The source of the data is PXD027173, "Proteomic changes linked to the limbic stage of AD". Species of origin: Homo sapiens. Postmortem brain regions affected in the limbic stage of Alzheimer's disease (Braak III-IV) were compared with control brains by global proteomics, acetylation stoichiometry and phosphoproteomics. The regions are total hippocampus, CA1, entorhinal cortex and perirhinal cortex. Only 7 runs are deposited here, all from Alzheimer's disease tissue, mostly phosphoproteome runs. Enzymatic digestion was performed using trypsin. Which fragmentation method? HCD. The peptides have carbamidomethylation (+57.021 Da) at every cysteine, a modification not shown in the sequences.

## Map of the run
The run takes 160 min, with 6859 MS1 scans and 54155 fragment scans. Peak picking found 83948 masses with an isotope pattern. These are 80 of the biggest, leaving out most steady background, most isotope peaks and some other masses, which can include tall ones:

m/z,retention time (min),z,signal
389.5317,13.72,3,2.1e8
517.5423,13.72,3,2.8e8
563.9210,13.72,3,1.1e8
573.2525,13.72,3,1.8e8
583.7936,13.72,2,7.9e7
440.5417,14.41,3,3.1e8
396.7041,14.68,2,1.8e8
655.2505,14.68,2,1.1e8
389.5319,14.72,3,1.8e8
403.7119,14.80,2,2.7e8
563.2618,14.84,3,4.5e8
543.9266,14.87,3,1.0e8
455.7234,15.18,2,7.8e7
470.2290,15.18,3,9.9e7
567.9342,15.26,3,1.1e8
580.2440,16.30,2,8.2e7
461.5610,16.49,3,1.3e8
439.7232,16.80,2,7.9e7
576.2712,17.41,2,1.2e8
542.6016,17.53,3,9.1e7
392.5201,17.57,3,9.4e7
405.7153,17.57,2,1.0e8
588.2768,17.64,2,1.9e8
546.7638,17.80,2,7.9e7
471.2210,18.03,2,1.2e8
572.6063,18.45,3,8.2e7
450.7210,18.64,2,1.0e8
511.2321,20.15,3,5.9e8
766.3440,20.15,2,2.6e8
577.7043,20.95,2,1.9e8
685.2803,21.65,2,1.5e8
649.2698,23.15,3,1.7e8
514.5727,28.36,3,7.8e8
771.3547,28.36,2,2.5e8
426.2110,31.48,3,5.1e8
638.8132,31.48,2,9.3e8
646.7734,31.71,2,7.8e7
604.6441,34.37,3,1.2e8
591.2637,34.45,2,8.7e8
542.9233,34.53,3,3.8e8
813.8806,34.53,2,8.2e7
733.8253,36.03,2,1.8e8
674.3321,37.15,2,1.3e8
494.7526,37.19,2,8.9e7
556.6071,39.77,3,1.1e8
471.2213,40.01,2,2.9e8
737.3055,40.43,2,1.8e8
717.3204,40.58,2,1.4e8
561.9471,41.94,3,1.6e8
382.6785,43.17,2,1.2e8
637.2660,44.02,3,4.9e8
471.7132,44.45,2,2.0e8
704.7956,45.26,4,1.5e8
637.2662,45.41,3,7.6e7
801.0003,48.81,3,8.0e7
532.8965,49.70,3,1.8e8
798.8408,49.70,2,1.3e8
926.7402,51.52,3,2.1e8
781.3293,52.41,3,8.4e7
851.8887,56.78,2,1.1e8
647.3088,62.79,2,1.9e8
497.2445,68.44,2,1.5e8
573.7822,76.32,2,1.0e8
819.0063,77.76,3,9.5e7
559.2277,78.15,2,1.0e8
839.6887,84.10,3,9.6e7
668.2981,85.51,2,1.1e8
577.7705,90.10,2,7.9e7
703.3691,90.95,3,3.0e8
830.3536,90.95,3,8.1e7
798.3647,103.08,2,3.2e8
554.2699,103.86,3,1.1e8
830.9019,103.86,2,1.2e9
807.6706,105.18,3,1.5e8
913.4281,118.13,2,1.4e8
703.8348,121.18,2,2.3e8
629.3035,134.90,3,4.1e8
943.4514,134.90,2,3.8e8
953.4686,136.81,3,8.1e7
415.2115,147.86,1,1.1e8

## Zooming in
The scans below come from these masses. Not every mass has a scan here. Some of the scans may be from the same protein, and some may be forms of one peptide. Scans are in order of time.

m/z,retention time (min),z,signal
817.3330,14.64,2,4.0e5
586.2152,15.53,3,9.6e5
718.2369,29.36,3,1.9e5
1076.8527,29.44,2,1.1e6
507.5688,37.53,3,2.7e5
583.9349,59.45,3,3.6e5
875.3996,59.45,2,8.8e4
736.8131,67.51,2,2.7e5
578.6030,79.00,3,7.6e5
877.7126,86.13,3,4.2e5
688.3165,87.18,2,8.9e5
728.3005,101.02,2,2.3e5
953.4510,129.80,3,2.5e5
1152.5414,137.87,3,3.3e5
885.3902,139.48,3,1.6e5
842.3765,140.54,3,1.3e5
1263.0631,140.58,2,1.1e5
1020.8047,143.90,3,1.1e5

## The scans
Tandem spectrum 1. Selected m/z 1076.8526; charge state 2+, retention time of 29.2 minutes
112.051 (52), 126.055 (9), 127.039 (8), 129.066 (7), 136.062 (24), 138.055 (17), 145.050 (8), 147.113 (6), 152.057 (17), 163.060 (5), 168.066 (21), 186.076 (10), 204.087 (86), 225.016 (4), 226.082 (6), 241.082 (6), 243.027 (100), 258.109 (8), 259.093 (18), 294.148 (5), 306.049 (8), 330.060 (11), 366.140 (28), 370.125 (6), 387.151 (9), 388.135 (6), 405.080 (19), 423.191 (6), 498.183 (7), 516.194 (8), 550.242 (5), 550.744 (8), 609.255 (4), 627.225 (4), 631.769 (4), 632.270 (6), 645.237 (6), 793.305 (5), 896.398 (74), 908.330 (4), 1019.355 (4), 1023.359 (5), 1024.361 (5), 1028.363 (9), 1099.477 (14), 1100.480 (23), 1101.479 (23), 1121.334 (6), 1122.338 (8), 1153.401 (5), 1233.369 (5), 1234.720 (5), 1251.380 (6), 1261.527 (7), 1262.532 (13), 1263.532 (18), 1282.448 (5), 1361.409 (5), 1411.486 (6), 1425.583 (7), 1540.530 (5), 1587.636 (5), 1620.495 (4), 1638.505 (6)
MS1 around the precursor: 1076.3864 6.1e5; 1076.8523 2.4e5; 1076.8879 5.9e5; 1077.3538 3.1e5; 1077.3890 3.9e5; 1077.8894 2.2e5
Candidate sequences:
1. GAEEEEEEEDDDS[+79.9663]GEEM[+15.9949]K 90%
Identified fragments:
112.051 52 unassigned
126.055 9 unassigned
127.039 8 unassigned
129.066 7 b2
136.062 24 unassigned
138.055 17 unassigned
145.050 8 unassigned
147.113 6 y1
152.057 17 unassigned
163.060 5 unassigned
168.066 21 unassigned
186.076 10 unassigned
204.087 86 unassigned
225.016 4 unassigned
226.082 6 unassigned
241.082 6 unassigned
243.027 100 unassigned
258.109 8 b3
259.093 18 unassigned
294.148 5 y2
306.049 8 unassigned
330.060 11 unassigned
366.140 28 unassigned
370.125 6 unassigned
387.151 9 b4
388.135 6 unassigned
405.080 19 unassigned
423.191 6 y3
498.183 7 b5-H2O
516.194 8 b5
550.242 5 unassigned
550.744 8 unassigned
609.255 4 y5
627.225 4 b6-H2O
631.769 4 unassigned
632.270 6 unassigned
645.237 6 b6
793.305 5 y7-H3PO4
896.398 74 unassigned
908.330 4 y8-H3PO4
1019.355 4 unassigned
1023.359 5 y9-H3PO4
1024.361 5 y9-H3PO4 iso1
1028.363 9 unassigned
1099.477 14 unassigned
1100.480 23 unassigned
1101.479 23 unassigned
1121.334 6 y9
1122.338 8 y9 iso1
1153.401 5 unassigned
1233.369 5 unassigned
1234.720 5 unassigned
1251.380 6 unassigned
1261.527 7 unassigned
1262.532 13 unassigned
1263.532 18 unassigned
1282.448 5 unassigned
1361.409 5 y11-H2O
1411.486 6 unassigned
1425.583 7 unassigned
1540.530 5 unassigned
1587.636 5 unassigned
1620.495 4 unassigned
1638.505 6 unassigned

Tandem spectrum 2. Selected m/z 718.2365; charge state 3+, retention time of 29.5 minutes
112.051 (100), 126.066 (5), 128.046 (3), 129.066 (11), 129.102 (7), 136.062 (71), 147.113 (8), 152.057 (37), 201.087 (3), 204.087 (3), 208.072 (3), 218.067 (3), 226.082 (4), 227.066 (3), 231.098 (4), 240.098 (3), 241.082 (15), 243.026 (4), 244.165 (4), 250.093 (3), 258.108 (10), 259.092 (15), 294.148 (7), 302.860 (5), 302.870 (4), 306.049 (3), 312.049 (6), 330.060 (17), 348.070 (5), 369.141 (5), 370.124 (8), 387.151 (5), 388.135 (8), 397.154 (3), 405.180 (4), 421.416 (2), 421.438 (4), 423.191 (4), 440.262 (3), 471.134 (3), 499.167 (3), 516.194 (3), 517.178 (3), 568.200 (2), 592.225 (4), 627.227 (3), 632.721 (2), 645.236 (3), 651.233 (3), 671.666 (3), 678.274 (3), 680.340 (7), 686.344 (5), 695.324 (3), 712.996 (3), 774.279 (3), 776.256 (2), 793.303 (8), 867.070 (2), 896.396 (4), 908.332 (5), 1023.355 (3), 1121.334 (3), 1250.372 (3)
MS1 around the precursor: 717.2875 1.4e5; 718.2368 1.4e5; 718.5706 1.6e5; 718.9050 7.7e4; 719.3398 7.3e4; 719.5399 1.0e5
The same neutral mass as scan 1, in a different charge state and at about the same time. Shared peaks include scan 1's b3, b4, b5, b6, y1, y2, y3 and y9.
Candidate sequences:
1. GAEEEEEEEDDDS[+79.9663]GEEM[+15.9949]K 99%
Identified fragments:
112.051 100 unassigned
126.066 5 unassigned
128.046 3 unassigned
129.066 11 b2
129.102 7 y1-H2O
136.062 71 unassigned
147.113 8 y1
152.057 37 unassigned
201.087 3 unassigned
204.087 3 unassigned
208.072 3 unassigned
218.067 3 unassigned
226.082 4 unassigned
227.066 3 unassigned
231.098 4 unassigned
240.098 3 b3-H2O
241.082 15 unassigned
243.026 4 unassigned
244.165 4 unassigned
250.093 3 unassigned
258.108 10 b3
259.092 15 unassigned
294.148 7 y2
302.860 5 unassigned
302.870 4 unassigned
306.049 3 unassigned
312.049 6 unassigned
330.060 17 unassigned
348.070 5 unassigned
369.141 5 b4-H2O
370.124 8 int(EEE-H2O)
387.151 5 b4
388.135 8 int(EEE)
397.154 3 y7-H3PO4²⁺
405.180 4 y3-H2O
421.416 2 unassigned
421.438 4 unassigned
423.191 4 y3
440.262 3 unassigned
471.134 3 unassigned
499.167 3 unassigned
516.194 3 b5
517.178 3 int(EEEE)
568.200 2 unassigned
592.225 4 y5-NH3
627.227 3 b6-H2O
632.721 2 unassigned
645.236 3 b6
651.233 3 unassigned
671.666 3 unassigned
678.274 3 y6-H3PO4
680.340 7 unassigned
686.344 5 unassigned
695.324 3 unassigned
712.996 3 unassigned
774.279 3 b7
776.256 2 y6
793.303 8 y7-H3PO4
867.070 2 unassigned
896.396 4 unassigned
908.332 5 y8-H3PO4
1023.355 3 y9-H3PO4
1121.334 3 y9
1250.372 3 y10

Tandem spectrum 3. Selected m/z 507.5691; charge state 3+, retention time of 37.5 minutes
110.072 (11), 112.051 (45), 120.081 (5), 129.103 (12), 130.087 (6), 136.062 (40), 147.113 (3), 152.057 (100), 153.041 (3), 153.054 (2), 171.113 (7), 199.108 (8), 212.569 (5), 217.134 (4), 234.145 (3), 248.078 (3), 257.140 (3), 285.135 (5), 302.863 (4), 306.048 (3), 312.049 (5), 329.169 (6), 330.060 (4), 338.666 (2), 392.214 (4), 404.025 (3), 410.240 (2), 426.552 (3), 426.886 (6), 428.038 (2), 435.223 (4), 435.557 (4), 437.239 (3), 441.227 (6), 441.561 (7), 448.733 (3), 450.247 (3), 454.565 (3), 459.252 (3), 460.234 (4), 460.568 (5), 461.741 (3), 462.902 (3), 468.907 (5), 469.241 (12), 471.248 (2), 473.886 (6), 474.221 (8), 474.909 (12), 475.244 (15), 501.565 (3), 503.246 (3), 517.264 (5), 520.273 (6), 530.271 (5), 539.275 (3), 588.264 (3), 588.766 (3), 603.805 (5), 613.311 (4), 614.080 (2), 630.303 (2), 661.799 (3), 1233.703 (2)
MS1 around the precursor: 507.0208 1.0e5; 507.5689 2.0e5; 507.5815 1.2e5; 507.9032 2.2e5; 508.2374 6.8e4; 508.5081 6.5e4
Candidate sequences:
1. TPFHTS[+79.9663]LHQGTSK 55%
2. TPFHT[+79.9663]SLHQGTSK 45%
Identified fragments (top candidate):
110.072 11 Imm-H
112.051 45 unassigned
120.081 5 Imm-F
129.103 12 y1-H2O
130.087 6 y1-NH3
136.062 40 unassigned
147.113 3 y1
152.057 100 unassigned
153.041 3 unassigned
153.054 2 unassigned
171.113 7 a2
199.108 8 b2
212.569 5 unassigned
217.134 4 unassigned
234.145 3 y2
248.078 3 unassigned
257.140 3 unassigned
285.135 5 unassigned
302.863 4 unassigned
306.048 3 unassigned
312.049 5 unassigned
329.169 6 y6²⁺
330.060 4 unassigned
338.666 2 unassigned
392.214 4 y4
404.025 3 unassigned
410.240 2 unassigned
426.552 3 unassigned
426.886 6 unassigned
428.038 2 unassigned
435.223 4 unassigned
435.557 4 unassigned
437.239 3 unassigned
441.227 6 unassigned
441.561 7 unassigned
448.733 3 unassigned
450.247 3 unassigned
454.565 3 unassigned
459.252 3 unassigned
460.234 4 unassigned
460.568 5 unassigned
461.741 3 unassigned
462.902 3 unassigned
468.907 5 unassigned
469.241 12 unassigned
471.248 2 unassigned
473.886 6 y12³⁺
474.221 8 y12³⁺ iso1
474.909 12 precursor-H3PO4³⁺
475.244 15 precursor-H3PO4³⁺ iso1
501.565 3 precursor-H2O³⁺
503.246 3 y5-NH3
517.264 5 unassigned
520.273 6 y5
530.271 5 unassigned
539.275 3 y10-H3PO4²⁺
588.264 3 y10²⁺
588.766 3 y10²⁺ iso1
603.805 5 unassigned
613.311 4 unassigned
614.080 2 unassigned
630.303 2 unassigned
661.799 3 y11²⁺
1233.703 2 unassigned

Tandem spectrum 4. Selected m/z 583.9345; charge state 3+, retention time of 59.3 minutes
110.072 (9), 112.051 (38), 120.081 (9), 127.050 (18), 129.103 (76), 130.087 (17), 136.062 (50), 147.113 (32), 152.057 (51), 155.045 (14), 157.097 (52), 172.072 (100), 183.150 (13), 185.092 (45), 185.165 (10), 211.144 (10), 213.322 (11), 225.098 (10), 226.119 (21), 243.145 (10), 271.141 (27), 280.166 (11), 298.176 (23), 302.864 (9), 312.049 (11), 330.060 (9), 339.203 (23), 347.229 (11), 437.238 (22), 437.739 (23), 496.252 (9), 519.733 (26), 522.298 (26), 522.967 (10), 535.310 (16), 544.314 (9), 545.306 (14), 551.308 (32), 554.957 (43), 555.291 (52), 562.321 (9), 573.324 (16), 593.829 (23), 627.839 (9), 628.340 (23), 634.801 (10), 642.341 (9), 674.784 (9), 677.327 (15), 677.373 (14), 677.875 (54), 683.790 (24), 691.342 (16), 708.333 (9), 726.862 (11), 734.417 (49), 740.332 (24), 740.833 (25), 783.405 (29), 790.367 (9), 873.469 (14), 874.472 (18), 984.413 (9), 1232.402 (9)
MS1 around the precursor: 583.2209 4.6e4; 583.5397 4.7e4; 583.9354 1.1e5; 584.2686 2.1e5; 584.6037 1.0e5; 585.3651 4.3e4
Candidate sequences:
1. GNVLASHSPM[+15.9949]S[+79.9663]PESIK 65%
2. GNVLASHS[+79.9663]PM[+15.9949]SPESIK 25%
3. GNVLAS[+79.9663]HSPM[+15.9949]SPESIK 5%
Identified fragments (top candidate):
110.072 9 Imm-H
112.051 38 unassigned
120.081 9 unassigned
127.050 18 unassigned
129.103 76 y1-H2O
130.087 17 y1-NH3
136.062 50 unassigned
147.113 32 y1
152.057 51 unassigned
155.045 14 b2-NH3
157.097 52 unassigned
172.072 100 b2
183.150 13 unassigned
185.092 45 unassigned
185.165 10 unassigned
211.144 10 unassigned
213.322 11 unassigned
225.098 10 unassigned
226.119 21 unassigned
243.145 10 a3
271.141 27 b3
280.166 11 unassigned
298.176 23 unassigned
302.864 9 unassigned
312.049 11 unassigned
330.060 9 unassigned
339.203 23 unassigned
347.229 11 y3
437.238 22 unassigned
437.739 23 unassigned
496.252 9 unassigned
519.733 26 unassigned
522.298 26 unassigned
522.967 10 unassigned
535.310 16 unassigned
544.314 9 unassigned
545.306 14 unassigned
551.308 32 unassigned
554.957 43 unassigned
555.291 52 unassigned
562.321 9 unassigned
573.324 16 y5
593.829 23 unassigned
627.839 9 unassigned
628.340 23 unassigned
634.801 10 y12-H3PO4²⁺
642.341 9 y6-H3PO4
674.784 9 y12-H2O²⁺
677.327 15 unassigned
677.373 14 unassigned
677.875 54 unassigned
683.790 24 y12²⁺
691.342 16 y13-H3PO4²⁺
708.333 9 unassigned
726.862 11 unassigned
734.417 49 unassigned
740.332 24 unassigned
740.833 25 unassigned
783.405 29 unassigned
790.367 9 unassigned
873.469 14 unassigned
874.472 18 unassigned
984.413 9 y8
1232.402 9 unassigned

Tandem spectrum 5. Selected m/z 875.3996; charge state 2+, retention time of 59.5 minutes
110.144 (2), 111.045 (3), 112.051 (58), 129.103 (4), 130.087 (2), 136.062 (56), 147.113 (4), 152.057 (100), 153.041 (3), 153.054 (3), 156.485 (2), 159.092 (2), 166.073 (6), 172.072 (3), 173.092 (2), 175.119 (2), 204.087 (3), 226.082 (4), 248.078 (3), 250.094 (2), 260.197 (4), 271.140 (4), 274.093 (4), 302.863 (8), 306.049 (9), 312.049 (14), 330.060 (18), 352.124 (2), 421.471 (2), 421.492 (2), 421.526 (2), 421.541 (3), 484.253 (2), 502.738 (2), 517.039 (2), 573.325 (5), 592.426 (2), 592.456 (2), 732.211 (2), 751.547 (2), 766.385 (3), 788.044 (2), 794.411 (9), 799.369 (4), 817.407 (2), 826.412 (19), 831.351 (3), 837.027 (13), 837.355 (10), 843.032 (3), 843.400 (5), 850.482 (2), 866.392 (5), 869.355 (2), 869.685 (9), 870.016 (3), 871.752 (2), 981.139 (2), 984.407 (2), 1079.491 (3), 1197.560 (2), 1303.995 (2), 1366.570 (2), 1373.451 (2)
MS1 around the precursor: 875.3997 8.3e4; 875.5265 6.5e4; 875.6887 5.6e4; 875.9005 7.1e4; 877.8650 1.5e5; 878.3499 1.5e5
Candidate sequences:
1. GNVLASHSPM[+15.9949]S[+79.9663]PESIK 90%
Identified fragments:
110.144 2 unassigned
111.045 3 unassigned
112.051 58 unassigned
129.103 4 y1-H2O
130.087 2 y1-NH3
136.062 56 unassigned
147.113 4 y1
152.057 100 unassigned
153.041 3 unassigned
153.054 3 unassigned
156.485 2 unassigned
159.092 2 unassigned
166.073 6 unassigned
172.072 3 b2
173.092 2 unassigned
175.119 2 unassigned
204.087 3 unassigned
226.082 4 unassigned
248.078 3 unassigned
250.094 2 unassigned
260.197 4 y2
271.140 4 b3
274.093 4 unassigned
302.863 8 unassigned
306.049 9 unassigned
312.049 14 unassigned
330.060 18 unassigned
352.124 2 unassigned
421.471 2 unassigned
421.492 2 unassigned
421.526 2 unassigned
421.541 3 unassigned
484.253 2 unassigned
502.738 2 unassigned
517.039 2 unassigned
573.325 5 y5
592.426 2 unassigned
592.456 2 unassigned
732.211 2 unassigned
751.547 2 unassigned
766.385 3 b8
788.044 2 unassigned
794.411 9 unassigned
799.369 4 unassigned
817.407 2 unassigned
826.412 19 precursor-H3PO4²⁺
831.351 3 unassigned
837.027 13 unassigned
837.355 10 unassigned
843.032 3 unassigned
843.400 5 precursor-CH4SO²⁺
850.482 2 unassigned
866.392 5 precursor-H2O²⁺
869.355 2 y7-H2O
869.685 9 unassigned
870.016 3 unassigned
871.752 2 unassigned
981.139 2 unassigned
984.407 2 y8
1079.491 3 b11-H3PO4
1197.560 2 y11-H3PO4
1303.995 2 unassigned
1366.570 2 y12
1373.451 2 unassigned

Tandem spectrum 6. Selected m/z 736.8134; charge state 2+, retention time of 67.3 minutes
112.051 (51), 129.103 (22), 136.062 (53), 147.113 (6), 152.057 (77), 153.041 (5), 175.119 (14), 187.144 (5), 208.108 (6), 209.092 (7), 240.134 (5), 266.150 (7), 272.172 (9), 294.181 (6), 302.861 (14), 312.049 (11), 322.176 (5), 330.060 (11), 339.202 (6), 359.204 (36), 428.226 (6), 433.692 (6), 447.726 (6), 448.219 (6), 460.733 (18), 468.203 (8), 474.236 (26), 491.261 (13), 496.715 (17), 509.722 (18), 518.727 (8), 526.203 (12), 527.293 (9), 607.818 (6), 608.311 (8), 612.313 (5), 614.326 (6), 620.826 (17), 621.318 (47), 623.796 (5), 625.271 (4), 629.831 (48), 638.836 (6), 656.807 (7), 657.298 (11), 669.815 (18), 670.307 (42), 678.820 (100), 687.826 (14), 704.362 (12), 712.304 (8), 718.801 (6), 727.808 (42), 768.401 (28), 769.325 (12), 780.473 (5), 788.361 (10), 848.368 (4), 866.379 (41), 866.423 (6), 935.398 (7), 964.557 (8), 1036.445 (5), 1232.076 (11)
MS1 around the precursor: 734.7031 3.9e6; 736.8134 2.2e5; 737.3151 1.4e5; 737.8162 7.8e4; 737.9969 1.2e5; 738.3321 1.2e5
Candidate sequences:
1. QPLTS[+79.9663]PGSVS[+79.9663]PSR 98%
Identified fragments:
112.051 51 unassigned
129.103 22 unassigned
136.062 53 unassigned
147.113 6 unassigned
152.057 77 unassigned
153.041 5 unassigned
175.119 14 y1
187.144 5 unassigned
208.108 6 b2-H2O
209.092 7 b2-NH3
240.134 5 unassigned
266.150 7 unassigned
272.172 9 unassigned
294.181 6 unassigned
302.861 14 unassigned
312.049 11 unassigned
322.176 5 b3-NH3
330.060 11 unassigned
339.202 6 b3
359.204 36 y3
428.226 6 y4-H3PO4
433.692 6 y8²⁺
447.726 6 unassigned
448.219 6 unassigned
460.733 18 unassigned
468.203 8 y9-H3PO4²⁺
474.236 26 unassigned
491.261 13 unassigned
496.715 17 unassigned
509.722 18 unassigned
518.727 8 y10-H3PO4²⁺
526.203 12 y4
527.293 9 y5-H3PO4
607.818 6 unassigned
608.311 8 unassigned
612.313 5 unassigned
614.326 6 y6-H3PO4
620.826 17 unassigned
621.318 47 unassigned
623.796 5 y12-H3PO4²⁺
625.271 4 y5
629.831 48 unassigned
638.836 6 unassigned
656.807 7 unassigned
657.298 11 unassigned
669.815 18 unassigned
670.307 42 unassigned
678.820 100 unassigned
687.826 14 precursor-H3PO4²⁺
704.362 12 unassigned
712.304 8 y6
718.801 6 unassigned
727.808 42 precursor-H2O²⁺
768.401 28 y8-H3PO4
769.325 12 y7
780.473 5 unassigned
788.361 10 unassigned
848.368 4 unassigned
866.379 41 y8
866.423 6 unassigned
935.398 7 y9-H3PO4
964.557 8 unassigned
1036.445 5 y10-H3PO4
1232.076 11 unassigned

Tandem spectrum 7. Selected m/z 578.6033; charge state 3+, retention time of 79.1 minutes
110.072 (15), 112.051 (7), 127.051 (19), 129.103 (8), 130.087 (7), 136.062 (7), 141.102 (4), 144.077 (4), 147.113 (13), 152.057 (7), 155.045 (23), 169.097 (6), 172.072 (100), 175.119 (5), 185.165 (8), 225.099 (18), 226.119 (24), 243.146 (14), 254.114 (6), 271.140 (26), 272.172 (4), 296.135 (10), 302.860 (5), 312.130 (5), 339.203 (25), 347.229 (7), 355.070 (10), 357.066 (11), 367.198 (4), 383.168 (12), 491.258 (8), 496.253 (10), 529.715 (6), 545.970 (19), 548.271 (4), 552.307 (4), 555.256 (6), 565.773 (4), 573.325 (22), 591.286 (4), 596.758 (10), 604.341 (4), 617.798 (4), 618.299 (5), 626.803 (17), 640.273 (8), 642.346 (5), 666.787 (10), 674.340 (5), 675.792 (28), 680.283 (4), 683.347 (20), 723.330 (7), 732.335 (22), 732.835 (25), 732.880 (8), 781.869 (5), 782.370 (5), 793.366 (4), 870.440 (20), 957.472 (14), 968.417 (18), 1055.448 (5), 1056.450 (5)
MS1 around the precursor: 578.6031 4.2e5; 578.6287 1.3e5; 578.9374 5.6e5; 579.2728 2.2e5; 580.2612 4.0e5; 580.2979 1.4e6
Against scan 5, the neutral mass is about 16.00 Da lighter. The peaks in common include scan 5's b2, b3, y1 and y5. Moved by the same mass: scan 5's y8 to 968.417.
Candidate sequences:
1. GNVLASHSPMS[+79.9663]PESIK 99%
Identified fragments:
110.072 15 Imm-H
112.051 7 unassigned
127.051 19 unassigned
129.103 8 y1-H2O
130.087 7 y1-NH3
136.062 7 unassigned
141.102 4 unassigned
144.077 4 a2
147.113 13 y1
152.057 7 unassigned
155.045 23 b2-NH3
169.097 6 unassigned
172.072 100 b2
175.119 5 unassigned
185.165 8 unassigned
225.099 18 int(SH)
226.119 24 unassigned
243.146 14 a3
254.114 6 b3-NH3
271.140 26 b3
272.172 4 unassigned
296.135 10 int(ASH)
302.860 5 unassigned
312.130 5 int(SHS)
339.203 25 unassigned
347.229 7 y3
355.070 10 unassigned
357.066 11 unassigned
367.198 4 b4-NH3
383.168 12 int(ASHS)
491.258 8 unassigned
496.253 10 unassigned
529.715 6 unassigned
545.970 19 unassigned
548.271 4 unassigned
552.307 4 unassigned
555.256 6 unassigned
565.773 4 unassigned
573.325 22 y5
591.286 4 y11-H3PO4²⁺
596.758 10 y10²⁺
604.341 4 unassigned
617.798 4 unassigned
618.299 5 unassigned
626.803 17 y12-H3PO4²⁺
640.273 8 y11²⁺
642.346 5 y6-H3PO4
666.787 10 y12-H2O²⁺
674.340 5 unassigned
675.792 28 y12²⁺
680.283 4 unassigned
683.347 20 y13-H3PO4²⁺
723.330 7 y13-H2O²⁺
732.335 22 y13²⁺
732.835 25 y13²⁺ iso1
732.880 8 y14-H3PO4²⁺
781.869 5 y14²⁺
782.370 5 y14²⁺ iso1
793.366 4 unassigned
870.440 20 y8-H3PO4
957.472 14 y9-H3PO4
968.417 18 y8
1055.448 5 y9
1056.450 5 y9 iso1

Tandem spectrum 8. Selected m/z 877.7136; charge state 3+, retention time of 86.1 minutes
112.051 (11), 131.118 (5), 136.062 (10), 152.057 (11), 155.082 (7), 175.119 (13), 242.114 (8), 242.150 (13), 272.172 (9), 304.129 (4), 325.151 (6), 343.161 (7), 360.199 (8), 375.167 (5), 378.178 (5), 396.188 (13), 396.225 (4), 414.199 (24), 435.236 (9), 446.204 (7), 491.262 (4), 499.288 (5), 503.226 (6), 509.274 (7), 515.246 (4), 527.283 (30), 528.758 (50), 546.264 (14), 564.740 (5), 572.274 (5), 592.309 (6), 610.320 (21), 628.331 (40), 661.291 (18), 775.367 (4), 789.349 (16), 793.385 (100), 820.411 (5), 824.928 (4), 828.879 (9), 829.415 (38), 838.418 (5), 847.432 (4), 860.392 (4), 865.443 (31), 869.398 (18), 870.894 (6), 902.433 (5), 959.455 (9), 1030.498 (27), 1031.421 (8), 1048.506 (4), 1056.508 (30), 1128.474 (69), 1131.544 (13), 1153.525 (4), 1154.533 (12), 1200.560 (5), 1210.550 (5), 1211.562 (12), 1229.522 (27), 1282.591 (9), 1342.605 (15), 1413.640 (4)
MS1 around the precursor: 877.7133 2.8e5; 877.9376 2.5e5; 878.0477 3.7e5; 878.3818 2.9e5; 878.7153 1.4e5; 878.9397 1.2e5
Candidate sequences:
1. LQSTEFSPSGSETGS[+79.9663]PGLQN[+0.9840]GEGQR 60%
2. something unlisted 40%
Identified fragments:
112.051 11 unassigned
131.118 5 unassigned
136.062 10 unassigned
152.057 11 unassigned
155.082 7 unassigned
175.119 13 y1
242.114 8 int(PSG)
242.150 13 b2
272.172 9 unassigned
304.129 4 unassigned
325.151 6 unassigned
343.161 7 unassigned
360.199 8 y3
375.167 5 unassigned
378.178 5 unassigned
396.188 13 unassigned
396.225 4 int(PGLQ)
414.199 24 int(GLQN[+0.9840])
435.236 9 unassigned
446.204 7 unassigned
491.262 4 unassigned
499.288 5 unassigned
503.226 6 unassigned
509.274 7 unassigned
515.246 4 unassigned
527.283 30 unassigned
528.758 50 y10²⁺
546.264 14 y5
564.740 5 unassigned
572.274 5 unassigned
592.309 6 unassigned
610.320 21 unassigned
628.331 40 unassigned
661.291 18 y6
775.367 4 b7-H2O
789.349 16 y7
793.385 100 unassigned
820.411 5 unassigned
824.928 4 unassigned
828.879 9 unassigned
829.415 38 unassigned
838.418 5 unassigned
847.432 4 unassigned
860.392 4 unassigned
865.443 31 unassigned
869.398 18 unassigned
870.894 6 y18-H3PO4²⁺
902.433 5 y8
959.455 9 y9
1030.498 27 unassigned
1031.421 8 unassigned
1048.506 4 unassigned
1056.508 30 y10
1128.474 69 unassigned
1131.544 13 unassigned
1153.525 4 unassigned
1154.533 12 unassigned
1200.560 5 unassigned
1210.550 5 unassigned
1211.562 12 unassigned
1229.522 27 unassigned
1282.591 9 unassigned
1342.605 15 unassigned
1413.640 4 unassigned

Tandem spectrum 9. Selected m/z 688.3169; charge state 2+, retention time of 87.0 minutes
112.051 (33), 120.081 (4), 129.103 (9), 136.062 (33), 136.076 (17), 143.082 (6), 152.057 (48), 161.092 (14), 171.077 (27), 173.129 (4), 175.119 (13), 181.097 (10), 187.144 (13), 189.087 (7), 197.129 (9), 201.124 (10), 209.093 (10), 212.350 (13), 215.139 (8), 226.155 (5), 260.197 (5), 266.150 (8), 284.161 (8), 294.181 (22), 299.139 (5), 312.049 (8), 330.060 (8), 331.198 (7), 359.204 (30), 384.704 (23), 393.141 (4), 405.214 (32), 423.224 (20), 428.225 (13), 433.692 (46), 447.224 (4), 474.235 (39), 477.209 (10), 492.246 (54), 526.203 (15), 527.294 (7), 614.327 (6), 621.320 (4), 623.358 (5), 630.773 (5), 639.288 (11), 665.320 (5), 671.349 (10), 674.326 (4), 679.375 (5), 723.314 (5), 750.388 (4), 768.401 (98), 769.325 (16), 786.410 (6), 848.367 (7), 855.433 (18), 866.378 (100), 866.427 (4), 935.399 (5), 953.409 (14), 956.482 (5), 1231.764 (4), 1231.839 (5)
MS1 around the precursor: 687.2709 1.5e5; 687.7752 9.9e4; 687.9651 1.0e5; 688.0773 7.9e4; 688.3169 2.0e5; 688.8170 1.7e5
Compared with scan 6, this peptide measures about 96.99 Da lighter. Recurring here: that scan's y1, y3, y4, y7, y8 and y8²⁺.
Candidate sequences:
1. [-17.0265]-QPLTSPGSVS[+79.9663]PSR 98%
Identified fragments:
112.051 33 unassigned
120.081 4 unassigned
129.103 9 unassigned
136.062 33 unassigned
136.076 17 unassigned
143.082 6 unassigned
152.057 48 unassigned
161.092 14 int(TS-CO)
171.077 27 int(TS-H2O)
173.129 4 unassigned
175.119 13 y1
181.097 10 a2
187.144 13 int(LT-CO)
189.087 7 int(TS)
197.129 9 int(LT-H2O)
201.124 10 unassigned
209.093 10 b2
212.350 13 unassigned
215.139 8 int(LT)
226.155 5 unassigned
260.197 5 unassigned
266.150 8 unassigned
284.161 8 unassigned
294.181 22 a3
299.139 5 unassigned
312.049 8 unassigned
330.060 8 unassigned
331.198 7 unassigned
359.204 30 y3
384.704 23 y8-H3PO4²⁺
393.141 4 unassigned
405.214 32 b4-H2O
423.224 20 b4
428.225 13 y4-H3PO4
433.692 46 y8²⁺
447.224 4 unassigned
474.235 39 unassigned
477.209 10 y9²⁺
492.246 54 b5-H2O
526.203 15 y4
527.294 7 y5-H3PO4
614.327 6 y6-H3PO4
621.320 4 unassigned
623.358 5 unassigned
630.773 5 unassigned
639.288 11 unassigned
665.320 5 unassigned
671.349 10 y7-H3PO4
674.326 4 unassigned
679.375 5 unassigned
723.314 5 unassigned
750.388 4 unassigned
768.401 98 y8-H3PO4
769.325 16 y7
786.410 6 unassigned
848.367 7 y8-H2O
855.433 18 y9-H3PO4
866.378 100 y8
866.427 4 unassigned
935.399 5 y9-H2O
953.409 14 y9
956.482 5 y10-H3PO4
1231.764 4 unassigned
1231.839 5 unassigned

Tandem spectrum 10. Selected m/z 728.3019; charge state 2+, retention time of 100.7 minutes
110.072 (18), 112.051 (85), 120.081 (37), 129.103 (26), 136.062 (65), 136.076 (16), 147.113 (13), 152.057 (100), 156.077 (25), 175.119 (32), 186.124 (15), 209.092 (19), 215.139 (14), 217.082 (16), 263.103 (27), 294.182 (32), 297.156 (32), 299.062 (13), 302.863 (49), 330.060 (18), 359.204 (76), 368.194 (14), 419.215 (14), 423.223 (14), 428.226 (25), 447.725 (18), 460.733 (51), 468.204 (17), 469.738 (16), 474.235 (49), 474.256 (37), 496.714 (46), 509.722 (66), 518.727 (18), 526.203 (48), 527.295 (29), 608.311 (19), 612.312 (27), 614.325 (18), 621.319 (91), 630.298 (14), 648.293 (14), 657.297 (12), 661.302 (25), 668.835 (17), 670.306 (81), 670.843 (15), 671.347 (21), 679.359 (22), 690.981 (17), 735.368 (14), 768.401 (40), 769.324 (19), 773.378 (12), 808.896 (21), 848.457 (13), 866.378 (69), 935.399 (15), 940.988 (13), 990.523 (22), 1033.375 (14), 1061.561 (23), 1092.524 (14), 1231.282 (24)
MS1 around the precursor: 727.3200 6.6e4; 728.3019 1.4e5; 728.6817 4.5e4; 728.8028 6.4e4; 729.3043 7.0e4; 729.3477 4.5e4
Against scan 9, the neutral mass is about 79.97 Da heavier. The peaks in common include that scan's b2, b4, y1, y3, y4, y7 and y8. Shifted by that mass: that scan's y9 to 1033.375.
Candidate sequences:
1. [-17.0265]-QPLTS[+79.9663]PGSVS[+79.9663]PSR 98%
Identified fragments:
110.072 18 unassigned
112.051 85 unassigned
120.081 37 unassigned
129.103 26 unassigned
136.062 65 unassigned
136.076 16 unassigned
147.113 13 unassigned
152.057 100 unassigned
156.077 25 unassigned
175.119 32 y1
186.124 15 unassigned
209.092 19 b2
215.139 14 unassigned
217.082 16 unassigned
263.103 27 unassigned
294.182 32 a3
297.156 32 unassigned
299.062 13 unassigned
302.863 49 unassigned
330.060 18 unassigned
359.204 76 y3
368.194 14 unassigned
419.215 14 unassigned
423.223 14 b4
428.226 25 y4-H3PO4
447.725 18 unassigned
460.733 51 unassigned
468.204 17 y9-H3PO4²⁺
469.738 16 unassigned
474.235 49 unassigned
474.256 37 unassigned
496.714 46 unassigned
509.722 66 unassigned
518.727 18 y10-H3PO4²⁺
526.203 48 y4
527.295 29 y5-H3PO4
608.311 19 unassigned
612.312 27 unassigned
614.325 18 y6-H3PO4
621.319 91 unassigned
630.298 14 unassigned
648.293 14 unassigned
657.297 12 unassigned
661.302 25 unassigned
668.835 17 unassigned
670.306 81 unassigned
670.843 15 unassigned
671.347 21 y7-H3PO4
679.359 22 unassigned
690.981 17 unassigned
735.368 14 unassigned
768.401 40 y8-H3PO4
769.324 19 y7
773.378 12 unassigned
808.896 21 unassigned
848.457 13 unassigned
866.378 69 y8
935.399 15 y9-H3PO4
940.988 13 unassigned
990.523 22 unassigned
1033.375 14 y9
1061.561 23 unassigned
1092.524 14 unassigned
1231.282 24 unassigned

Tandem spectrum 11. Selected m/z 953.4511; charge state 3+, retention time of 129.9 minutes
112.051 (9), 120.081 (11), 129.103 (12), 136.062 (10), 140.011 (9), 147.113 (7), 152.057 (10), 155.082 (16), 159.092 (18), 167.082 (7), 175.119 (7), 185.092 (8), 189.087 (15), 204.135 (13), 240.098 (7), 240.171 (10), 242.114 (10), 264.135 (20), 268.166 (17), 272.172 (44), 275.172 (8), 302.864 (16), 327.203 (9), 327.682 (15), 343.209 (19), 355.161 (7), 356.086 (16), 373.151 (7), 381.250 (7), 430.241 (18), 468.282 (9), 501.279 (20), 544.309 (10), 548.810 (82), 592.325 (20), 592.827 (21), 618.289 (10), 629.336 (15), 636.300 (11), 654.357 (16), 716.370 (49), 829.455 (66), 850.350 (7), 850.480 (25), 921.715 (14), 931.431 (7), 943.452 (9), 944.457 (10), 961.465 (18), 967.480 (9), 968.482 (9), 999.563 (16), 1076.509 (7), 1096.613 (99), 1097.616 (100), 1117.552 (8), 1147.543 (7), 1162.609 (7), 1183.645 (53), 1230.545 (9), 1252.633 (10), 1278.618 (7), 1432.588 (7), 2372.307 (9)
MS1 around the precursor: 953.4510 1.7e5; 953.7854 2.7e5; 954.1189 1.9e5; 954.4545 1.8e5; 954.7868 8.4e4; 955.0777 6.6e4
Candidate sequences:
1. STS[+79.9663]PPPSPEVWADSRSPGIISQASAPR selected as M+1 80%
2. STSPPPS[+79.9663]PEVWADSRSPGIISQASAPR selected as M+1 5%
3. something unlisted 15%
Identified fragments (top candidate):
112.051 9 unassigned
120.081 11 unassigned
129.103 12 unassigned
136.062 10 unassigned
140.011 9 unassigned
147.113 7 unassigned
152.057 10 unassigned
155.082 16 int(PG)
159.092 18 Imm-W
167.082 7 int(PS-H2O)
175.119 7 y1
185.092 8 int(PS)
189.087 15 b2
204.135 13 unassigned
240.098 7 unassigned
240.171 10 unassigned
242.114 10 int(SPG)
264.135 20 unassigned
268.166 17 int(PGI)
272.172 44 y2
275.172 8 unassigned
302.864 16 unassigned
327.203 9 unassigned
327.682 15 unassigned
343.209 19 y3
355.161 7 b4-H3PO4
356.086 16 b3
373.151 7 int(WAD)
381.250 7 int(PGII)
430.241 18 y4
468.282 9 int(PGIIS)
501.279 20 y5
544.309 10 unassigned
548.810 82 y11²⁺
592.325 20 y12²⁺
592.827 21 y12²⁺ iso1
618.289 10 unassigned
629.336 15 y6
636.300 11 b7-H3PO4
654.357 16 unassigned
716.370 49 y7
829.455 66 y8
850.350 7 unassigned
850.480 25 unassigned
921.715 14 unassigned
931.431 7 unassigned
943.452 9 unassigned
944.457 10 unassigned
961.465 18 b10-H3PO4
967.480 9 unassigned
968.482 9 unassigned
999.563 16 y10
1076.509 7 unassigned
1096.613 99 y11
1097.616 100 y11 iso1
1117.552 8 unassigned
1147.543 7 b11-H3PO4
1162.609 7 unassigned
1183.645 53 y12
1230.545 9 unassigned
1252.633 10 unassigned
1278.618 7 unassigned
1432.588 7 unassigned
2372.307 9 unassigned

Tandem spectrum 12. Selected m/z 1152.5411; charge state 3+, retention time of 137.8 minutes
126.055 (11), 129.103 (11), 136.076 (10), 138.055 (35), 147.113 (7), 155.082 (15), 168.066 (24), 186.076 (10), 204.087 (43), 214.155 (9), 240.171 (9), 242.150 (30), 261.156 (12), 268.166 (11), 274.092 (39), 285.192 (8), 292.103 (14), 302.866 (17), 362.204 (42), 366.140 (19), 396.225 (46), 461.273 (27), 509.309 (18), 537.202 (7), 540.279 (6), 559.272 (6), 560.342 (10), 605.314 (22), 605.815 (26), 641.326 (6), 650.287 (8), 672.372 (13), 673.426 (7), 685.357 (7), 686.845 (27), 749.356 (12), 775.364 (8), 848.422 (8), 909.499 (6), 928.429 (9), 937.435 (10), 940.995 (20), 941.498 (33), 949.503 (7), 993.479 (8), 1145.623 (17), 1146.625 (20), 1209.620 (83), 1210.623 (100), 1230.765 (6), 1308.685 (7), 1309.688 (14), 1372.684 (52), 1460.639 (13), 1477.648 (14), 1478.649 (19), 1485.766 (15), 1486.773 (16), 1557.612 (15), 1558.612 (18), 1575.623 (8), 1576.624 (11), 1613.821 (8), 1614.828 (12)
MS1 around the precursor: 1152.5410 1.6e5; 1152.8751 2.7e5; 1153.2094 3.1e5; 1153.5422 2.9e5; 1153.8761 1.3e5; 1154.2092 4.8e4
Candidate sequences:
1. LQSTEFS[+79.9663]PSGSETGSPGLQIYPYEM[+15.9949]LVVTNK 75%
2. LQSTEFSPS[+79.9663]GSETGSPGLQIYPYEM[+15.9949]LVVTNK 5%
3. LQSTEFSPSGS[+79.9663]ETGSPGLQIYPYEM[+15.9949]LVVTNK 5%
Identified fragments (top candidate):
126.055 11 unassigned
129.103 11 y1-H2O
136.076 10 Imm-Y
138.055 35 unassigned
147.113 7 y1
155.082 15 unassigned
168.066 24 unassigned
186.076 10 unassigned
204.087 43 unassigned
214.155 9 a2
240.171 9 unassigned
242.150 30 b2
261.156 12 y2
268.166 11 int(PGL)
274.092 39 unassigned
285.192 8 unassigned
292.103 14 unassigned
302.866 17 unassigned
362.204 42 y3
366.140 19 unassigned
396.225 46 int(PGLQ)
461.273 27 y4
509.309 18 int(PGLQI)
537.202 7 int(PYEM[+15.9949])
540.279 6 unassigned
559.272 6 b5
560.342 10 y5
605.314 22 y10²⁺
605.815 26 y10²⁺ iso1
641.326 6 unassigned
650.287 8 int(PYEM[+15.9949]L)
672.372 13 int(PGLQIY)
673.426 7 y6
685.357 7 unassigned
686.845 27 y11²⁺
749.356 12 int(PYEM[+15.9949]LV)
775.364 8 b7-H3PO4
848.422 8 unassigned
909.499 6 unassigned
928.429 9 unassigned
937.435 10 unassigned
940.995 20 y16²⁺
941.498 33 y16²⁺ iso1
949.503 7 y8
993.479 8 unassigned
1145.623 17 y10-CH4SO
1146.625 20 y10-CH4SO iso1
1209.620 83 y10
1210.623 100 y10 iso1
1230.765 6 unassigned
1308.685 7 y11-CH4SO
1309.688 14 unassigned
1372.684 52 y11
1460.639 13 unassigned
1477.648 14 b15-H3PO4
1478.649 19 b15-H3PO4 iso1
1485.766 15 y12
1486.773 16 y12 iso1
1557.612 15 b15-H2O
1558.612 18 b15-H2O iso1
1575.623 8 b15
1576.624 11 b15 iso1
1613.821 8 y13
1614.828 12 y13 iso1

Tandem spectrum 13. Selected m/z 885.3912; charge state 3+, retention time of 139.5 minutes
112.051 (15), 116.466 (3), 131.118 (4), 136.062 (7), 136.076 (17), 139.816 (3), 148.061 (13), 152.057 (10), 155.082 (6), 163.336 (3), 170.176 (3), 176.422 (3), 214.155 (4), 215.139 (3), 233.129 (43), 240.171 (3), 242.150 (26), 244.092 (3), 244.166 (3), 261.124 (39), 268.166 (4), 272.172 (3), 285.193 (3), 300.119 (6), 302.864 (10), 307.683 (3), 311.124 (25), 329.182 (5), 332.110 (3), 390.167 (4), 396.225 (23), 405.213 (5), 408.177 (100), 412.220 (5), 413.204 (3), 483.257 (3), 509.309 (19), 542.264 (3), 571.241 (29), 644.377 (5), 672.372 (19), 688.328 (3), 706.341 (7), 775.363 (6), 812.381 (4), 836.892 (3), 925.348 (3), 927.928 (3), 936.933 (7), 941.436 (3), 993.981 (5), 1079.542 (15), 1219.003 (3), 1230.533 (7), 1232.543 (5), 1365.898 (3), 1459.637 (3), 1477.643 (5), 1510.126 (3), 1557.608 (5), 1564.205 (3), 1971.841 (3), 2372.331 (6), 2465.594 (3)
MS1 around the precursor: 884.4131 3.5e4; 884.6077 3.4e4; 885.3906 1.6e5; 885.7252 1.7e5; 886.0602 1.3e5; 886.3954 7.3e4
Candidate sequences:
1. LQSTEFS[+79.9663]PSGSETGSPGLQIYPYE 50%
2. LQSTEFSPSGSETGS[+79.9663]PGLQIYPYE 15%
3. LQSTEFSPSGS[+79.9663]ETGSPGLQIYPYE 10%
4. LQSTEFSPS[+79.9663]GSETGSPGLQIYPYE 10%
5. something unlisted 15%
Identified fragments (top candidate):
112.051 15 unassigned
116.466 3 unassigned
131.118 4 unassigned
136.062 7 unassigned
136.076 17 Imm-Y
139.816 3 unassigned
148.061 13 y1
152.057 10 unassigned
155.082 6 int(PG)
163.336 3 unassigned
170.176 3 unassigned
176.422 3 unassigned
214.155 4 a2
215.139 3 unassigned
233.129 43 int(YP-CO)
240.171 3 unassigned
242.150 26 b2
244.092 3 unassigned
244.166 3 unassigned
261.124 39 int(YP)
268.166 4 int(PGL)
272.172 3 unassigned
285.193 3 unassigned
300.119 6 unassigned
302.864 10 unassigned
307.683 3 unassigned
311.124 25 y2
329.182 5 b3
332.110 3 unassigned
390.167 4 y3-H2O
396.225 23 int(PGLQ)
405.213 5 int(QIY)
408.177 100 y3
412.220 5 b4-H2O
413.204 3 b4-NH3
483.257 3 unassigned
509.309 19 int(PGLQI)
542.264 3 unassigned
571.241 29 y4
644.377 5 unassigned
672.372 19 int(PGLQIY)
688.328 3 b6-H2O
706.341 7 b6
775.363 6 b7-H3PO4
812.381 4 y6
836.892 3 unassigned
925.348 3 unassigned
927.928 3 unassigned
936.933 7 unassigned
941.436 3 unassigned
993.981 5 unassigned
1079.542 15 y9
1219.003 3 unassigned
1230.533 7 unassigned
1232.543 5 b12-H3PO4
1365.898 3 unassigned
1459.637 3 unassigned
1477.643 5 b15-H3PO4
1510.126 3 unassigned
1557.608 5 b15-H2O
1564.205 3 unassigned
1971.841 3 unassigned
2372.331 6 unassigned
2465.594 3 unassigned

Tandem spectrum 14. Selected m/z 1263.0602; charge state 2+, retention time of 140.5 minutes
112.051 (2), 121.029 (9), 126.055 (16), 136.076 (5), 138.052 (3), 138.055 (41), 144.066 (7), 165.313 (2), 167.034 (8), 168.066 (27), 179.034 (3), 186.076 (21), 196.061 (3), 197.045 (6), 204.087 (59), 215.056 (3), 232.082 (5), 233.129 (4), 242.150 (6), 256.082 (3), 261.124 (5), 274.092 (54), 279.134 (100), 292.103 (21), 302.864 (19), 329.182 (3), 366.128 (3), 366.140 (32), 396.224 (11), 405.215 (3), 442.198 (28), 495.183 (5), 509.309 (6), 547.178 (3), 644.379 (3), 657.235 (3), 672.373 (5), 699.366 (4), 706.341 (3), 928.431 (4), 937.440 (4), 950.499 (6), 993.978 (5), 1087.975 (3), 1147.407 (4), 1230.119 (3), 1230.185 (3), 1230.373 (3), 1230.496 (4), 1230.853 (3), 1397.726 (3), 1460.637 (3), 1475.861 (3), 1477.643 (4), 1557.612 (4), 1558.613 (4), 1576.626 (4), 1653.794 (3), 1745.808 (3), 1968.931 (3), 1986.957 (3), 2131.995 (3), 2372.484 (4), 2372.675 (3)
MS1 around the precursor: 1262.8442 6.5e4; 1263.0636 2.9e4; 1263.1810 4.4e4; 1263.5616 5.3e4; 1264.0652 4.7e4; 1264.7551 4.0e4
Candidate sequences:
1. LQSTEFSPSGSETGS[+79.9663]PGLQIYPY 45%
2. LQSTEFS[+79.9663]PSGSETGSPGLQIYPY 15%
3. LQSTEFSPSGS[+79.9663]ETGSPGLQIYPY 10%
4. LQSTEFSPSGSET[+79.9663]GSPGLQIYPY 10%
5. something unlisted 20%
Identified fragments (top candidate):
112.051 2 unassigned
121.029 9 unassigned
126.055 16 unassigned
136.076 5 Imm-Y
138.052 3 unassigned
138.055 41 unassigned
144.066 7 unassigned
165.313 2 unassigned
167.034 8 unassigned
168.066 27 unassigned
179.034 3 unassigned
186.076 21 unassigned
196.061 3 unassigned
197.045 6 unassigned
204.087 59 unassigned
215.056 3 unassigned
232.082 5 unassigned
233.129 4 unassigned
242.150 6 b2
256.082 3 unassigned
261.124 5 y2-H2O
274.092 54 unassigned
279.134 100 y2
292.103 21 unassigned
302.864 19 unassigned
329.182 3 b3
366.128 3 unassigned
366.140 32 unassigned
396.224 11 int(PGLQ)
405.215 3 int(QIY)
442.198 28 y3
495.183 5 unassigned
509.309 6 int(PGLQI)
547.178 3 unassigned
644.379 3 unassigned
657.235 3 unassigned
672.373 5 int(PGLQIY)
699.366 4 unassigned
706.341 3 b6
928.431 4 unassigned
937.440 4 unassigned
950.499 6 y8
993.978 5 unassigned
1087.975 3 unassigned
1147.407 4 unassigned
1230.119 3 unassigned
1230.185 3 unassigned
1230.373 3 unassigned
1230.496 4 unassigned
1230.853 3 unassigned
1397.726 3 unassigned
1460.637 3 unassigned
1475.861 3 unassigned
1477.643 4 b15-H3PO4
1557.612 4 b15-H2O
1558.613 4 b15-H2O iso1
1576.626 4 unassigned
1653.794 3 unassigned
1745.808 3 unassigned
1968.931 3 unassigned
1986.957 3 unassigned
2131.995 3 unassigned
2372.484 4 unassigned
2372.675 3 unassigned

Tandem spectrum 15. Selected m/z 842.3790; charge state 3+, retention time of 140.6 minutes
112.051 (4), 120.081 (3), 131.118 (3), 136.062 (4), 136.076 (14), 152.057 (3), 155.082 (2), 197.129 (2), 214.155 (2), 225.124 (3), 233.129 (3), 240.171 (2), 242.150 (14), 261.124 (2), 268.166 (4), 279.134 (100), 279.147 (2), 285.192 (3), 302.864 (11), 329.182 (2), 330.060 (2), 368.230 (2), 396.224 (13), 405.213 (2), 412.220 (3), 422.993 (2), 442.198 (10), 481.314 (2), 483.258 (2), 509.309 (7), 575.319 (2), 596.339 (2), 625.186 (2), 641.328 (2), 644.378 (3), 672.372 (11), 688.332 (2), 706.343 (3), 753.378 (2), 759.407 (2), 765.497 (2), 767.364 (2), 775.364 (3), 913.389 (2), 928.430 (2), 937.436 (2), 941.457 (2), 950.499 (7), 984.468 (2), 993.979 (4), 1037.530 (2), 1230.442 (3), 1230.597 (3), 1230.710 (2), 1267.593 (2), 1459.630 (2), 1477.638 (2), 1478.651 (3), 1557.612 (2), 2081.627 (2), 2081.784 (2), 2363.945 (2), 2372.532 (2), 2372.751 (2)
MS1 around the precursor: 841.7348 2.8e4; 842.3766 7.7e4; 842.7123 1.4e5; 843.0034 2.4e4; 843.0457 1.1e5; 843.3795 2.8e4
Candidate sequences:
1. LQSTEFS[+79.9663]PSGSETGSPGLQIYPY 50%
2. LQSTEFSPSGS[+79.9663]ETGSPGLQIYPY 15%
3. LQSTEFSPS[+79.9663]GSETGSPGLQIYPY 10%
4. LQSTEFSPSGSET[+79.9663]GSPGLQIYPY 5%
5. something unlisted 20%
Identified fragments (top candidate):
112.051 4 unassigned
120.081 3 Imm-F
131.118 3 unassigned
136.062 4 unassigned
136.076 14 Imm-Y
152.057 3 unassigned
155.082 2 int(PG)
197.129 2 unassigned
214.155 2 a2
225.124 3 b2-NH3
233.129 3 unassigned
240.171 2 unassigned
242.150 14 b2
261.124 2 y2-H2O
268.166 4 int(PGL)
279.134 100 y2
279.147 2 unassigned
285.192 3 unassigned
302.864 11 unassigned
329.182 2 b3
330.060 2 unassigned
368.230 2 unassigned
396.224 13 int(PGLQ)
405.213 2 int(QIY)
412.220 3 b4-H2O
422.993 2 unassigned
442.198 10 y3
481.314 2 unassigned
483.258 2 unassigned
509.309 7 int(PGLQI)
575.319 2 unassigned
596.339 2 unassigned
625.186 2 unassigned
641.328 2 unassigned
644.378 3 unassigned
672.372 11 int(PGLQIY)
688.332 2 b6-H2O
706.343 3 b6
753.378 2 unassigned
759.407 2 unassigned
765.497 2 unassigned
767.364 2 unassigned
775.364 3 b7-H3PO4
913.389 2 unassigned
928.430 2 unassigned
937.436 2 unassigned
941.457 2 unassigned
950.499 7 y8
984.468 2 unassigned
993.979 4 unassigned
1037.530 2 y9
1230.442 3 unassigned
1230.597 3 unassigned
1230.710 2 unassigned
1267.593 2 unassigned
1459.630 2 unassigned
1477.638 2 b15-H3PO4
1478.651 3 b15-H3PO4 iso1
1557.612 2 b15-H2O
2081.627 2 unassigned
2081.784 2 unassigned
2363.945 2 unassigned
2372.532 2 unassigned
2372.751 2 unassigned

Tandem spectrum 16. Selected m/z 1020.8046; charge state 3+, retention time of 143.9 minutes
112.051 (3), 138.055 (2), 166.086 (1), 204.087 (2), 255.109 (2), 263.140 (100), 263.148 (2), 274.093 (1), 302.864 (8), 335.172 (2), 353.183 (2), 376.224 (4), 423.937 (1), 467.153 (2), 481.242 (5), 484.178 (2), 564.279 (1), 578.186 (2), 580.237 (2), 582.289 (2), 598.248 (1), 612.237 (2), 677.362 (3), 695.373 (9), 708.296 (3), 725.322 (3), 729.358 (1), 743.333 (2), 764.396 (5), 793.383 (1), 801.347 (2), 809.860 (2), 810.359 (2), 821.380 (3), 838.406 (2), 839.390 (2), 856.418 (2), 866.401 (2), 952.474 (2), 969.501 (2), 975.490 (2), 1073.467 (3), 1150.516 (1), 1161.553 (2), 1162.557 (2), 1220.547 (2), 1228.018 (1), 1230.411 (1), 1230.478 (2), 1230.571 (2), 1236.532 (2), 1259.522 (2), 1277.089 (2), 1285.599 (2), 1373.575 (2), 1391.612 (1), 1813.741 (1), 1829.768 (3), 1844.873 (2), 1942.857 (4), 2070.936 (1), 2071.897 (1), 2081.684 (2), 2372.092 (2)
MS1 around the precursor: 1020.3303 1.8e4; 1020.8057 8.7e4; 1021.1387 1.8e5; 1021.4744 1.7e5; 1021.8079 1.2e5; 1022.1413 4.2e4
Candidate sequences:
1. PGPTQTLS[+79.9663]PNGENNNDIIQDNNGTIIPF 99%
Identified fragments:
112.051 3 unassigned
138.055 2 unassigned
166.086 1 y1
204.087 2 unassigned
255.109 2 unassigned
263.140 100 y2
263.148 2 unassigned
274.093 1 unassigned
302.864 8 unassigned
335.172 2 b4-H2O
353.183 2 b4
376.224 4 y3
423.937 1 unassigned
467.153 2 unassigned
481.242 5 b5
484.178 2 unassigned
564.279 1 b6-H2O
578.186 2 unassigned
580.237 2 unassigned
582.289 2 b6
598.248 1 unassigned
612.237 2 unassigned
677.362 3 b7-H2O
695.373 9 b7
708.296 3 int(PTQTLS[+79.9663])
725.322 3 unassigned
729.358 1 unassigned
743.333 2 unassigned
764.396 5 b8-H3PO4
793.383 1 unassigned
801.347 2 unassigned
809.860 2 unassigned
810.359 2 unassigned
821.380 3 unassigned
838.406 2 unassigned
839.390 2 unassigned
856.418 2 unassigned
866.401 2 unassigned
952.474 2 unassigned
969.501 2 unassigned
975.490 2 b10-H3PO4
1073.467 3 b10
1150.516 1 unassigned
1161.553 2 b12-H3PO4
1162.557 2 b12-H3PO4 iso1
1220.547 2 unassigned
1228.018 1 unassigned
1230.411 1 unassigned
1230.478 2 unassigned
1230.571 2 unassigned
1236.532 2 unassigned
1259.522 2 b12
1277.089 2 unassigned
1285.599 2 unassigned
1373.575 2 b13
1391.612 1 unassigned
1813.741 1 unassigned
1829.768 3 b17
1844.873 2 b18-H3PO4
1942.857 4 b18
2070.936 1 unassigned
2071.897 1 unassigned
2081.684 2 unassigned
2372.092 2 unassigned

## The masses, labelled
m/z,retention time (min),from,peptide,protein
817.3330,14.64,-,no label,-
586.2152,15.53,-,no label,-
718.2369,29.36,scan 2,GAEEEEEEEDDDS[+79.9663]GEEM[+15.9949]K,DMTN
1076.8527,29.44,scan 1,GAEEEEEEEDDDS[+79.9663]GEEM[+15.9949]K,DMTN
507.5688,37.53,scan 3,TPFHTS[+79.9663]LHQGTSK (site uncertain),DMTN
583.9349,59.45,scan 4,GNVLASHSPM[+15.9949]S[+79.9663]PESIK (site uncertain),DOCK3
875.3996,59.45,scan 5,GNVLASHSPM[+15.9949]S[+79.9663]PESIK,DOCK3
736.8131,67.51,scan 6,QPLTS[+79.9663]PGSVS[+79.9663]PSR,DMTN
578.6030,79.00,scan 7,GNVLASHSPMS[+79.9663]PESIK,DOCK3
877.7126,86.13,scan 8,LQSTEFSPSGSETGS[+79.9663]PGLQN[+0.9840]GEGQR (uncertain),"DMTN, if the peptide is right"
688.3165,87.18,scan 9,[-17.0265]-QPLTSPGSVS[+79.9663]PSR,DMTN
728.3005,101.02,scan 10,[-17.0265]-QPLTS[+79.9663]PGSVS[+79.9663]PSR,DMTN
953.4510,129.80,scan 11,STS[+79.9663]PPPSPEVWADSRSPGIISQASAPR selected as M+1 (site uncertain),DMTN
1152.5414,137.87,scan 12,LQSTEFS[+79.9663]PSGSETGSPGLQIYPYEM[+15.9949]LVVTNK (site uncertain),a variant or close relative of DMTN
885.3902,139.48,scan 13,LQSTEFS[+79.9663]PSGSETGSPGLQIYPYE (site uncertain),a variant or close relative of DMTN
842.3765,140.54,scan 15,LQSTEFS[+79.9663]PSGSETGSPGLQIYPY (site uncertain),a variant or close relative of DMTN
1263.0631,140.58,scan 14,LQSTEFSPSGSETGS[+79.9663]PGLQIYPY (site uncertain),a variant or close relative of DMTN
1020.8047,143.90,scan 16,PGPTQTLS[+79.9663]PNGENNNDIIQDNNGTIIPF,MAPRE2

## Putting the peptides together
- Scans 1, 2, 3, 6, 9, 10, 11, 12, 13, 14 and 15: 7 peptides of Dematin (DMTN, Q08495) or of its close relatives. Scan 8 may belong here too.